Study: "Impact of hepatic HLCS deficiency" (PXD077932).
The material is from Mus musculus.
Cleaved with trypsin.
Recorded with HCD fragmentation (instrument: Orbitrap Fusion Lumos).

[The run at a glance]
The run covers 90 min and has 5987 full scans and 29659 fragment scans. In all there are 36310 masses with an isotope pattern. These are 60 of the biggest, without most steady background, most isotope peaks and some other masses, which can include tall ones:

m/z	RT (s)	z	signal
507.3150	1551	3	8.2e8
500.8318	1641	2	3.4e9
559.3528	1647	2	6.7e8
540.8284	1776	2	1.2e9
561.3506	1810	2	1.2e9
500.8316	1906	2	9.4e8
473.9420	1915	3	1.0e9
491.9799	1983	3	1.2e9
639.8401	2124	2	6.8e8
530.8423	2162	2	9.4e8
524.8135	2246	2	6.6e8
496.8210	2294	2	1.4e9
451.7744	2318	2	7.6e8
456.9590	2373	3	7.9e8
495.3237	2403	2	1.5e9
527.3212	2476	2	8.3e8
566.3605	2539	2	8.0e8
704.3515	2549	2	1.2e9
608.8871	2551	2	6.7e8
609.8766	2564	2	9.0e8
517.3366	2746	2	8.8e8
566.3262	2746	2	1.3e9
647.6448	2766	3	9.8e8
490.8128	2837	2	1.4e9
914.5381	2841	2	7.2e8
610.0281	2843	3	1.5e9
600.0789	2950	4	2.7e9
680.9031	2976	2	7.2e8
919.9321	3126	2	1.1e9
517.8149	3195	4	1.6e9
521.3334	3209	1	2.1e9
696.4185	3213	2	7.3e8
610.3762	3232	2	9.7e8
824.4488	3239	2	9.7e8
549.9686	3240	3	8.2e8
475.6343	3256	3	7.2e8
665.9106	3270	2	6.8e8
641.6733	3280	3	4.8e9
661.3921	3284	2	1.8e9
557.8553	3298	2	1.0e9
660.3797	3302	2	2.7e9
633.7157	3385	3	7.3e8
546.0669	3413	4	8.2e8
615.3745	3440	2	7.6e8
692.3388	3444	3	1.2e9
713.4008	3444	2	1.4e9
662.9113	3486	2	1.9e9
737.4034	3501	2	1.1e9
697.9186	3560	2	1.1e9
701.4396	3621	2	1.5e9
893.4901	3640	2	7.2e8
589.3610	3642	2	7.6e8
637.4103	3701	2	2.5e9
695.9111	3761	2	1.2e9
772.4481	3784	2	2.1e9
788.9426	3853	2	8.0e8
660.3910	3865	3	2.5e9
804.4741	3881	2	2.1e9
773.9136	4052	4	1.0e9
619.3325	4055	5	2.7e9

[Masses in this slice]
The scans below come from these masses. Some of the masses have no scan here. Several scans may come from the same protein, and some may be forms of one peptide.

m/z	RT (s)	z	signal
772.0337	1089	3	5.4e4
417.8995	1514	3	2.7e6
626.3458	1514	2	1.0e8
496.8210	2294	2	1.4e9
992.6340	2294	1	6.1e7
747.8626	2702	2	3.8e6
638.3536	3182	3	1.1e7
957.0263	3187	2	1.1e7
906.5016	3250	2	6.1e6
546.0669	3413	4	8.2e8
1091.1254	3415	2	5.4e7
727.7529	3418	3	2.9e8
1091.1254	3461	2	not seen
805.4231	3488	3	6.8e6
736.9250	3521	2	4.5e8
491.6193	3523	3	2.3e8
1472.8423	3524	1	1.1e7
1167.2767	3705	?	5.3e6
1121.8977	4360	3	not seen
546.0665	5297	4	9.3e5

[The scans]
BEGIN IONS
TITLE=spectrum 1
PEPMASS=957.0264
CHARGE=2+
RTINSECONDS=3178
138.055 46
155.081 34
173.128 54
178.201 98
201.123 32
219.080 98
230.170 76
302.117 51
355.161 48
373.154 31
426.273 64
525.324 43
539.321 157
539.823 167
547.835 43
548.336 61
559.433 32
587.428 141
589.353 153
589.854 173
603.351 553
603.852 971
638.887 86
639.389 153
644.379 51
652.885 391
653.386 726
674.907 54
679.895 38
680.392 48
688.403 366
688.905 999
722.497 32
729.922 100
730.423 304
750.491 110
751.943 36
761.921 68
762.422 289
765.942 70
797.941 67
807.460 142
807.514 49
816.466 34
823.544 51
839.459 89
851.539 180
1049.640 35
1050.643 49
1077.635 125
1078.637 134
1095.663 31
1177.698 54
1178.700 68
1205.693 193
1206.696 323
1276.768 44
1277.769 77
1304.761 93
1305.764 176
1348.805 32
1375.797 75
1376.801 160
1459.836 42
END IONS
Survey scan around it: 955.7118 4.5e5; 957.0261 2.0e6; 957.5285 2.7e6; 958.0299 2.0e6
Peptide: [+229.1629]-K[+229.1629]YTPEQVAM[+15.9949]ATVT
Est. probability: 99%
From: Fructose-bisphosphate aldolase B (Aldob, Q91Y97)
Annotated peaks: y2-18 at 201.123, tag ion at 230.170, PEQ internal at 355.161, a1 at 559.433, b1 at 587.428, b6^2 at 603.351, b7^2 at 652.885, b8-17^2 at 679.895, b8-17^2 13C at 680.392, b8^2 at 688.403, a2 at 722.497, b2 at 750.491, b9^2 at 761.921, a3 at 823.544, b3 at 851.539, a5 at 1049.640, b5 at 1077.635, b5 13C at 1078.637, a6 at 1177.698, a6 13C at 1178.700, b6 at 1205.693, a7 at 1276.768, b7 at 1304.761, b8 at 1375.797

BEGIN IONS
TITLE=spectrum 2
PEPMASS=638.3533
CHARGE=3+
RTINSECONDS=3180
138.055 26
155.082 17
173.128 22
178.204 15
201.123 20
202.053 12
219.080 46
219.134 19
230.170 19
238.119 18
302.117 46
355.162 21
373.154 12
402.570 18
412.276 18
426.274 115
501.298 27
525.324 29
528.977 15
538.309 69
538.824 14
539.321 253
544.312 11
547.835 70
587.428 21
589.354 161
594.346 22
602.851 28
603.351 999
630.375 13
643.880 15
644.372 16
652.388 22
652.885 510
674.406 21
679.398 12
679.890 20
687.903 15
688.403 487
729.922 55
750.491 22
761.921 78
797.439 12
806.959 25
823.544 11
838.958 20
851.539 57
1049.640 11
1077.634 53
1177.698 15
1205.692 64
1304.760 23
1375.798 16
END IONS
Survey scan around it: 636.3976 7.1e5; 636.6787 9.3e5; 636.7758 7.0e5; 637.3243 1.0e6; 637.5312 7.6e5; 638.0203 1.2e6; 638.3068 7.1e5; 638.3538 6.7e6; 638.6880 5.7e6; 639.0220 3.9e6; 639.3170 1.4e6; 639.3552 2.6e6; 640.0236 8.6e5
The same neutral mass as scan 1, in a different charge state and at about the same time. Shared peaks include that scan's b5, b6, b6^2, b7, b7^2, b8, b8^2 and b9^2.
Peptide: [+229.1629]-K[+229.1629]YTPEQVAM[+15.9949]ATVT
Est. probability: 99%
From: Fructose-bisphosphate aldolase B (Aldob, Q91Y97)
Annotated peaks: y2-18 at 201.123, AM[+15.9949] internal at 219.080, y2 at 219.134, tag ion at 230.170, PEQ internal at 355.162, b3^2 at 426.274, b5^2 at 539.321, b1 at 587.428, b6-18^2 at 594.346, b6^2 at 603.351, b7-18^2 at 643.880, b7-17^2 at 644.372, b7^2 at 652.885, b8-18^2 at 679.398, b8-17^2 at 679.890, b8^2 at 688.403, b2 at 750.491, b9^2 at 761.921, b10^2 at 797.439, a3 at 823.544, b11-18^2 at 838.958, b3 at 851.539, a5 at 1049.640, b5 at 1077.634, a6 at 1177.698, b6 at 1205.692, b7 at 1304.760, b8 at 1375.798

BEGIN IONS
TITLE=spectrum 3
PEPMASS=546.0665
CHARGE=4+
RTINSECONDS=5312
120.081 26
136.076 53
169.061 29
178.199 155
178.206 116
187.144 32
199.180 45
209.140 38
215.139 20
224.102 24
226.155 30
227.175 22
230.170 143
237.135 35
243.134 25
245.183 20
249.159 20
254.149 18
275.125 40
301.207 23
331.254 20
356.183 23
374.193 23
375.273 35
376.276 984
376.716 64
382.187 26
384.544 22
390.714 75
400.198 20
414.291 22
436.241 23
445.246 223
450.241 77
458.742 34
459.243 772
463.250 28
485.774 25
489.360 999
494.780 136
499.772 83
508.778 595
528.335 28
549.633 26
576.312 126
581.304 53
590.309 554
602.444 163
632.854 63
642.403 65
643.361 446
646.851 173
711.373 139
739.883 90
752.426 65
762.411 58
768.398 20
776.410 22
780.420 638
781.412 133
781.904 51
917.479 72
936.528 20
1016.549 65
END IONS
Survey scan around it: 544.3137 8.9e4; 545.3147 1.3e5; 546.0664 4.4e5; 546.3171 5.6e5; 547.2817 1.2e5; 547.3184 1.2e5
Peptide: [+229.1629]-ALNDHHVYLEGTLLK[+229.1629]
Est. probability: 99%
From: Fructose-bisphosphate aldolase B (Aldob, Q91Y97)
Annotated peaks: immonium Y at 136.076, TL-28 internal at 187.144, LL-28 internal at 199.180, HV-28 internal at 209.140, TL internal at 215.139, LL internal at 227.175, tag ion at 230.170, HV internal at 237.135, LE internal at 243.134, y2^2 at 245.183, HH internal at 275.125, b1 at 301.207, HHV internal at 374.193, y1 at 376.276, b5^2 at 390.714, HVY internal at 400.198, b2 at 414.291, b6-18^2 at 450.241, b6^2 at 459.243, y2 at 489.360, b7-18^2 at 499.772, b7^2 at 508.778, b3 at 528.335, b8-18^2 at 581.304, b8^2 at 590.309, y3 at 602.444, b4 at 643.361, b9^2 at 646.851, b10^2 at 711.373, b11^2 at 739.883, a5 at 752.426, b5-18 at 762.411, b5 at 780.420, b6 at 917.479, b7 at 1016.549

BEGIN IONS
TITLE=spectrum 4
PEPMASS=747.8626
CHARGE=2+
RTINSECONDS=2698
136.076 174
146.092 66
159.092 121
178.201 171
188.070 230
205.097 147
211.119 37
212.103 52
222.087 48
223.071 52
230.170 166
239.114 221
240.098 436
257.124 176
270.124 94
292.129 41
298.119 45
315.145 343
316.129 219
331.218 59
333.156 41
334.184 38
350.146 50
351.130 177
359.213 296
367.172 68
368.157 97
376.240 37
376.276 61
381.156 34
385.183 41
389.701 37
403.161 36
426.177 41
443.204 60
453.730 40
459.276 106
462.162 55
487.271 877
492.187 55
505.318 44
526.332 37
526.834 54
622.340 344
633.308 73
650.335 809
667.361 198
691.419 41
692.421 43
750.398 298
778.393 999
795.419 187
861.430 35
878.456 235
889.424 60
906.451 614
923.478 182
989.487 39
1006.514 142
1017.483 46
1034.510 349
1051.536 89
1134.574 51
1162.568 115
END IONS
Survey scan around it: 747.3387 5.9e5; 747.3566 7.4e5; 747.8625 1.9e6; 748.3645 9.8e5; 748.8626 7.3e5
Peptide: [+229.1629]-EQYQQQQQW
Est. probability: 99%
From: Heterogeneous nuclear ribonucleoprotein D0 (Hnrnpd, Q60668)
Annotated peaks: immonium Y at 136.076, immonium W at 159.092, y1 at 205.097, tag ion at 230.170, QQ internal at 257.124, QY internal at 292.129, y2-18 at 315.145, y2-17 at 316.129, a1 at 331.218, y2 at 333.156, b1 at 359.213, QQQ internal at 385.183, y3-18 at 443.204, a2 at 459.276, b2 at 487.271, a3 at 622.340, b3-17 at 633.308, b3 at 650.335, a4 at 750.398, b4 at 778.393, a5 at 878.456, b5-17 at 889.424, b5 at 906.451, a6 at 1006.514, b6-17 at 1017.483, b6 at 1034.510, a7 at 1134.574, b7 at 1162.568

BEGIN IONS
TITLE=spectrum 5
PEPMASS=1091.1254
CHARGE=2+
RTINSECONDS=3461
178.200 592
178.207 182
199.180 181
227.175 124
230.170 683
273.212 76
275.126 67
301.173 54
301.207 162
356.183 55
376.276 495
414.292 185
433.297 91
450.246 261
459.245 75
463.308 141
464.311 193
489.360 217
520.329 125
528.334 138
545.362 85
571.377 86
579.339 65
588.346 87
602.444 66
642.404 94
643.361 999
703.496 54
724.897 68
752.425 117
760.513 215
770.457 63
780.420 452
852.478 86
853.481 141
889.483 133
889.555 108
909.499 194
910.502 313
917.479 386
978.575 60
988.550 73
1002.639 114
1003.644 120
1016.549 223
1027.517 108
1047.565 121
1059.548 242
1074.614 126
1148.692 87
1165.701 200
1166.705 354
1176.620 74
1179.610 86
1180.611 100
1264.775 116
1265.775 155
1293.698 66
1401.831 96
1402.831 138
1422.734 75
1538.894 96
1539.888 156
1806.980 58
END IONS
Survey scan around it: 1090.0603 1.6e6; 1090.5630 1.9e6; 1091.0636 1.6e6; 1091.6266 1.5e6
The same neutral mass as scan 3, in a different charge state, but 31 min earlier. The peaks in common include scan 3's b3, b4, b5, b6, b7, y1, y2 and y3.
Peptide: [+229.1629]-ALNDHHVYLEGTLLK[+229.1629]
Est. probability: 99%
From: Fructose-bisphosphate aldolase B (Aldob, Q91Y97)
Annotated peaks: LL-28 internal at 199.180, LL internal at 227.175, tag ion at 230.170, a1 at 273.212, HH internal at 275.126, b1 at 301.207, y1 at 376.276, b2 at 414.292, y2 at 489.360, b3 at 528.334, y3 at 602.444, b4 at 643.361, y4 at 703.496, a5 at 752.425, y5 at 760.513, b5 at 780.420, a6 at 889.483, y6 at 889.555, b6 at 917.479, a7 at 988.550, y7 at 1002.639, y7 13C at 1003.644, b7 at 1016.549, y8 at 1165.701, b8 at 1179.610, b8 13C at 1180.611, y9 at 1264.775, y9 13C at 1265.775, y10 at 1401.831, y10 13C at 1402.831, y11 at 1538.894, y11 13C at 1539.888

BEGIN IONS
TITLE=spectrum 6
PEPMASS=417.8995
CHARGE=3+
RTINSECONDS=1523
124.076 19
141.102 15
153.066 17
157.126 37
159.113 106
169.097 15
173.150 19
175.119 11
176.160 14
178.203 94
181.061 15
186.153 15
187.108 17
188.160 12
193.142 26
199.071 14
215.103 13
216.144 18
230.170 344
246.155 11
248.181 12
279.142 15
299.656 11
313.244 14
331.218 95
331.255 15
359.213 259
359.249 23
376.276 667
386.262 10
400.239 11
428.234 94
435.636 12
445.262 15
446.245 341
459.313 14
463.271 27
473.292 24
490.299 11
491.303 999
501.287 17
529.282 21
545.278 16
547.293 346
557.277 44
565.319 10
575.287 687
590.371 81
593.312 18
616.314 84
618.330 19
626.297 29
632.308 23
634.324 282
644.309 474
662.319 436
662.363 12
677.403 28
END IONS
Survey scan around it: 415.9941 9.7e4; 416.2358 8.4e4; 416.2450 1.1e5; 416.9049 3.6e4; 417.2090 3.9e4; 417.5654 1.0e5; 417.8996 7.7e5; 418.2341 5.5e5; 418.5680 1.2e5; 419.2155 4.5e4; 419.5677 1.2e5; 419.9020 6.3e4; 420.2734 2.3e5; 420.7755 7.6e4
Peptide: [+229.1629]-ESESVDK[+229.1629]
Est. probability: 99%
From: Heterogeneous nuclear ribonucleoprotein D0 (Hnrnpd, Q60668)
Annotated peaks: SV-28 internal at 159.113, SV-18 internal at 169.097, SV internal at 187.108, VD internal at 215.103, tag ion at 230.170, y2^2 at 246.155, a1 at 331.218, b1 at 359.213, y1-17 at 359.249, y1 at 376.276, b2-18 at 428.234, b2 at 446.245, y2-18 at 473.292, y2 at 491.303, a3 at 547.293, b3-18 at 557.277, b3 at 575.287, y3 at 590.371, a4 at 634.324, b4-18 at 644.309, b4 at 662.319, y4 at 677.403

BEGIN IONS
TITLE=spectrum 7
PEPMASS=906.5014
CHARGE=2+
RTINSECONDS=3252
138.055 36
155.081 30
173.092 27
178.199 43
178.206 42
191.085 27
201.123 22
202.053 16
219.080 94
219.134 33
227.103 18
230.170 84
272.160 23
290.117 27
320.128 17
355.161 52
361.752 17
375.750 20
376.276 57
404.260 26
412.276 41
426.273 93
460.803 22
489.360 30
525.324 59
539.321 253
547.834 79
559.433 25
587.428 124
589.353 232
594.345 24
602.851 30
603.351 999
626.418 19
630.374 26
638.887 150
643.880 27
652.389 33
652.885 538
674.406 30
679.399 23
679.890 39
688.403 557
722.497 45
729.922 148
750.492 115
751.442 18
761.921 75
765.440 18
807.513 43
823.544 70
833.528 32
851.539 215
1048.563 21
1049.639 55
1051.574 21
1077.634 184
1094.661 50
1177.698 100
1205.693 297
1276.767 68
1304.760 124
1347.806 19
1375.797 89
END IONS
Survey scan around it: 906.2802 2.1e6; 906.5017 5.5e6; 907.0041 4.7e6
Against scan 2, this peptide measures about 101.05 Da lighter. The peaks in common include that scan's b5, b6, b6^2, b7, b7^2, b8, b8^2 and b9^2.
Peptide: [+229.1629]-K[+229.1629]YTPEQVAM[+15.9949]ATV
Est. probability: 99%
From: Fructose-bisphosphate aldolase B (Aldob, Q91Y97)
Annotated peaks: AT-18 internal at 155.081, AT internal at 173.092, AM[+15.9949]-28 internal at 191.085, y2-18 at 201.123, AM[+15.9949] internal at 219.080, y2 at 219.134, PE internal at 227.103, tag ion at 230.170, y3-18 at 272.160, AM[+15.9949]A internal at 290.117, M[+15.9949]AT internal at 320.128, PEQ internal at 355.161, a1 at 559.433, b1 at 587.428, b6-18^2 at 594.345, b6^2 at 603.351, b7-18^2 at 643.880, b7^2 at 652.885, b8-18^2 at 679.399, b8-17^2 at 679.890, b8^2 at 688.403, a2 at 722.497, b2 at 750.492, b9^2 at 761.921, a3 at 823.544, b3-18 at 833.528, b3 at 851.539, a5 at 1049.639, b5 at 1077.634, a6 at 1177.698, b6 at 1205.693, a7 at 1276.767, b7 at 1304.760, a8 at 1347.806, b8 at 1375.797

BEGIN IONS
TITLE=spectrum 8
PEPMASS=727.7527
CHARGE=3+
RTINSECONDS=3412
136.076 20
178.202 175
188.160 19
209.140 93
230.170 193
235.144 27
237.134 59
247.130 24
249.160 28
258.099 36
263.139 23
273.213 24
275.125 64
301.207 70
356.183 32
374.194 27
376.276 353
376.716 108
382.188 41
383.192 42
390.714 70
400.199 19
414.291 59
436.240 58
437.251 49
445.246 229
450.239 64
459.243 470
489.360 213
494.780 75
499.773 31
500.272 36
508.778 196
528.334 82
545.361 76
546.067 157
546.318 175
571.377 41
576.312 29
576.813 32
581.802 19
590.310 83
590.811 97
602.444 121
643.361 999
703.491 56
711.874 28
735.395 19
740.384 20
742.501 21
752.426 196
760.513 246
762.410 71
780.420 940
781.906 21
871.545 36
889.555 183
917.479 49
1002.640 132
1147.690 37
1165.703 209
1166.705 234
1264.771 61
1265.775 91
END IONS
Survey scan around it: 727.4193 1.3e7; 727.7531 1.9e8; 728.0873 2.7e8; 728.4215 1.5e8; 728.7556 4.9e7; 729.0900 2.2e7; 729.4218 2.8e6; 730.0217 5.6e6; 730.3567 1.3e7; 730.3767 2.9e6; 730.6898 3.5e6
The same neutral mass as scan 5, in a different charge state. Recurring here: that scan's y2, y3, y4, y5, y6, y7, y8 and y9.
Peptide: [+229.1629]-ALNDHHVYLEGTLLK[+229.1629]
Est. probability: 99%
From: Fructose-bisphosphate aldolase B (Aldob, Q91Y97)
Annotated peaks: immonium Y at 136.076, HV-28 internal at 209.140, tag ion at 230.170, VY-28 internal at 235.144, HV internal at 237.134, HH-28 internal at 247.130, VY internal at 263.139, a1 at 273.213, HH internal at 275.125, b1 at 301.207, HHV internal at 374.194, y1 at 376.276, b5^2 at 390.714, HVY internal at 400.199, b2 at 414.291, b6-18^2 at 450.239, b6^2 at 459.243, y2 at 489.360, b7-18^2 at 499.773, b7-18^2 13C at 500.272, b7^2 at 508.778, b3 at 528.334, b8^2 at 590.310, b8^2 13C at 590.811, y3 at 602.444, b4 at 643.361, y4 at 703.491, y5-18 at 742.501, a5 at 752.426, y5 at 760.513, b5-18 at 762.410, b5 at 780.420, y6-18 at 871.545, y6 at 889.555, b6 at 917.479, y7 at 1002.640, y8-18 at 1147.690, y8 at 1165.703, y8 13C at 1166.705, y9 at 1264.771, y9 13C at 1265.775

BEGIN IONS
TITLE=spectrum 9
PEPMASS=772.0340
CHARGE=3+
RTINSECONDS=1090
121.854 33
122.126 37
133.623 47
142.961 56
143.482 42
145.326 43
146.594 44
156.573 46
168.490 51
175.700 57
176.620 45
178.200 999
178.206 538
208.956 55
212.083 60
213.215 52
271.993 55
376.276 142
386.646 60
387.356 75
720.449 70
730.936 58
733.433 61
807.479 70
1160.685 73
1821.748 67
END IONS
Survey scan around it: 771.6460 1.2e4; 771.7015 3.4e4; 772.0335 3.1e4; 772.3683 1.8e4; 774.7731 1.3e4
Peptide: none found

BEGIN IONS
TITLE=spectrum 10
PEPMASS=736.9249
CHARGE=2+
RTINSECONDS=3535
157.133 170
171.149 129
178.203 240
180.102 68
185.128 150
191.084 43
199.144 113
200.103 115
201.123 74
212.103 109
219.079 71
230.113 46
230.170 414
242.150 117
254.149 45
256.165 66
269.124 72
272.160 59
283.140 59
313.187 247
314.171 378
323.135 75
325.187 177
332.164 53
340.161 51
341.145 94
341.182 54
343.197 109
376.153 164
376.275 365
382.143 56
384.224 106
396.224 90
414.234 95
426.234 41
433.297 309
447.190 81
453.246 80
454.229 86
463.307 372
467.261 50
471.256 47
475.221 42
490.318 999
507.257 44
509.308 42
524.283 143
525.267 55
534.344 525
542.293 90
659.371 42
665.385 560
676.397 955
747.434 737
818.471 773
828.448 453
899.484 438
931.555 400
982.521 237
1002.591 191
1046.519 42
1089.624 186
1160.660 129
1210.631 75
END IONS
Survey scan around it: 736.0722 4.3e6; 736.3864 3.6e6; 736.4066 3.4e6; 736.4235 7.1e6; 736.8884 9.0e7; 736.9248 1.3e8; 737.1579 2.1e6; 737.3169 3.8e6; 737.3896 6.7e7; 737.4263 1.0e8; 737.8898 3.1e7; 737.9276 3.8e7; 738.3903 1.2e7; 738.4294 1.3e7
Peptide: ALQASALAAWGGK[+229.1629]
Est. probability: 99%
From: Fructose-bisphosphate aldolase B (Aldob, Q91Y97)
Annotated peaks: a2 at 157.133, b2 at 185.128, QA internal at 200.103, ASA-18 internal at 212.103, ASA internal at 230.113, tag ion at 230.170, LQ internal at 242.150, SAL-18 internal at 254.149, ALA internal at 256.165, SAL internal at 272.160, b3 at 313.187, ASAL internal at 343.197, y1 at 376.275, b4 at 384.224, y2 at 433.297, b5-18 at 453.246, b5-17 at 454.229, b5 at 471.256, y3 at 490.318, b6-18 at 524.283, b6-17 at 525.267, b6 at 542.293, y4-17 at 659.371, y4 at 676.397, y5 at 747.434, y6 at 818.471, y7 at 931.555, y8 at 1002.591, y9 at 1089.624, y10 at 1160.660

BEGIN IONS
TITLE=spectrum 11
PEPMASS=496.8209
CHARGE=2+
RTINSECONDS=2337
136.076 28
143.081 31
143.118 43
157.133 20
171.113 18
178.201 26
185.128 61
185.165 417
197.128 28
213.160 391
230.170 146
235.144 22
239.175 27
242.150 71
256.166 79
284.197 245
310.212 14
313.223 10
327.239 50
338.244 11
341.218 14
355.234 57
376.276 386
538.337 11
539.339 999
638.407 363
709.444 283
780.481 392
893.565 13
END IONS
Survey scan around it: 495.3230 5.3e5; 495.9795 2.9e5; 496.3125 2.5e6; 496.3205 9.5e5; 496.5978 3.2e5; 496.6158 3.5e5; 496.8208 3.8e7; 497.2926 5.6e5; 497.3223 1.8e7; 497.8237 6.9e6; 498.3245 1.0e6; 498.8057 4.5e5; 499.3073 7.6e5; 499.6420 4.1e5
Peptide: VLAAVYK[+229.1629]
Est. probability: 99%
From: Fructose-bisphosphate aldolase B (Aldob, Q91Y97) (or a close relative)
Annotated peaks: immonium Y at 136.076, AA internal at 143.081, AV-28 internal at 143.118, LA-28 internal at 157.133, AV internal at 171.113, LA internal at 185.128, a2 at 185.165, b2 at 213.160, tag ion at 230.170, AAV internal at 242.150, LAA internal at 256.166, b3 at 284.197, a4 at 327.239, b4 at 355.234, y1 at 376.276, y2 at 539.339, y3 at 638.407, y4 at 709.444, y5 at 780.481, y6 at 893.565

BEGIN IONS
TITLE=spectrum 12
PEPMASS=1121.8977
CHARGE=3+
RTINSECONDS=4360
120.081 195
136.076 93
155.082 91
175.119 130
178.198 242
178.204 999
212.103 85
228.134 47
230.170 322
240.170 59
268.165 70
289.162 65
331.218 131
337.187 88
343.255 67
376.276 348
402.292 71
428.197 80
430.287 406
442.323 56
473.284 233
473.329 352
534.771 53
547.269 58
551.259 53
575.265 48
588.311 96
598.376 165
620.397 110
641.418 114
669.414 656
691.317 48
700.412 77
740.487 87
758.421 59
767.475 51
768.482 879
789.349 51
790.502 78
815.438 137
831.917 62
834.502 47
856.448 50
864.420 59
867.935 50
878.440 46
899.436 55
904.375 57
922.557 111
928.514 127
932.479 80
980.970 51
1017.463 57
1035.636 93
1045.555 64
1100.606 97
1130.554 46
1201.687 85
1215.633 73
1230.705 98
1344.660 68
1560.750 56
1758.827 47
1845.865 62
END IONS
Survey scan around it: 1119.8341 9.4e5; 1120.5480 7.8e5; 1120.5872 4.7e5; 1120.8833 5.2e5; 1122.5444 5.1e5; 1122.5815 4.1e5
Peptide: [+229.1629]-TVPAAVPGIC[+57.0215]FLSGGM[+15.9949]SEEDATLNLN[+0.9840]AINR
Est. probability: 70%
Close rivals: [+229.1629]-TVPAAVPGIC[+57.0215]FLSGGM[+15.9949]SEEDATLN[+0.9840]LNAINR (confidence 30%)
The doubt is over which residue is modified.
From: Fructose-bisphosphate aldolase B (Aldob, Q91Y97)
Annotated peaks for the leading candidate: immonium F at 120.081, PG internal at 155.082, y1 at 175.119, LN internal at 228.134, tag ion at 230.170, VPA internal at 268.165, y2 at 289.162, b1 at 331.218, a2 at 402.292, PGIC[+57.0215] internal at 428.197, b2 at 430.287, y4 at 473.284, PGIC[+57.0215]F internal at 575.265, y5 at 588.311, b4 at 598.376, a5 at 641.418, b5 at 669.414, a6 at 740.487, b6 at 768.482, y7 at 815.438, b8 at 922.557, y8 at 928.514, b9 at 1035.636, y10 at 1100.606, y11 at 1215.633, y14 at 1560.750

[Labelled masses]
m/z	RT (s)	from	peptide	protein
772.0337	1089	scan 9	unknown	-
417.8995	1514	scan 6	[+229.1629]-ESESVDK[+229.1629]	Hnrnpd
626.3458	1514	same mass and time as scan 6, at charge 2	[+229.1629]-ESESVDK[+229.1629]	Hnrnpd
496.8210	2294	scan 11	VLAAVYK[+229.1629]	Aldob (or a close relative)
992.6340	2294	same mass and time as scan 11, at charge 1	VLAAVYK[+229.1629]	Aldob (or a close relative)
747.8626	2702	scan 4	[+229.1629]-EQYQQQQQW	Hnrnpd
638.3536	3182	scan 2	[+229.1629]-K[+229.1629]YTPEQVAM[+15.9949]ATVT	Aldob
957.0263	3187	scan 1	[+229.1629]-K[+229.1629]YTPEQVAM[+15.9949]ATVT	Aldob
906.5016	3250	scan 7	[+229.1629]-K[+229.1629]YTPEQVAM[+15.9949]ATV	Aldob
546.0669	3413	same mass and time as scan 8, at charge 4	[+229.1629]-ALNDHHVYLEGTLLK[+229.1629]	Aldob
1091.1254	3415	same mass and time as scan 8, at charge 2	[+229.1629]-ALNDHHVYLEGTLLK[+229.1629]	Aldob
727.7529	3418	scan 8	[+229.1629]-ALNDHHVYLEGTLLK[+229.1629]	Aldob
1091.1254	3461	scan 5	[+229.1629]-ALNDHHVYLEGTLLK[+229.1629]	Aldob
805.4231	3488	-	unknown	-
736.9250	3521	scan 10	ALQASALAAWGGK[+229.1629]	Aldob
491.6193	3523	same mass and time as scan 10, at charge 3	ALQASALAAWGGK[+229.1629]	Aldob
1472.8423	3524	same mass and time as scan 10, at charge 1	ALQASALAAWGGK[+229.1629]	Aldob
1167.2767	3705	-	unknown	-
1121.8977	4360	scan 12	[+229.1629]-TVPAAVPGIC[+57.0215]FLSGGM[+15.9949]SEEDATLNLN[+0.9840]AINR (site uncertain)	Aldob
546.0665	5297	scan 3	[+229.1629]-ALNDHHVYLEGTLLK[+229.1629]	Aldob

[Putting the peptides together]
- Scans 1, 2, 3, 5, 7, 8, 10, 11 and 12: 6 peptides of Fructose-bisphosphate aldolase B (Aldob, Q91Y97). These scans cover residues 209-230, 243-255, 260-289 and 305-317 of its 364 residues. 1 of the peptides could also come from a close relative.
- Scans 4 and 6: 2 peptides of Heterogeneous nuclear ribonucleoprotein D0 (Hnrnpd, Q60668). These scans cover residues 147-153 and 261-269 of its 355 residues.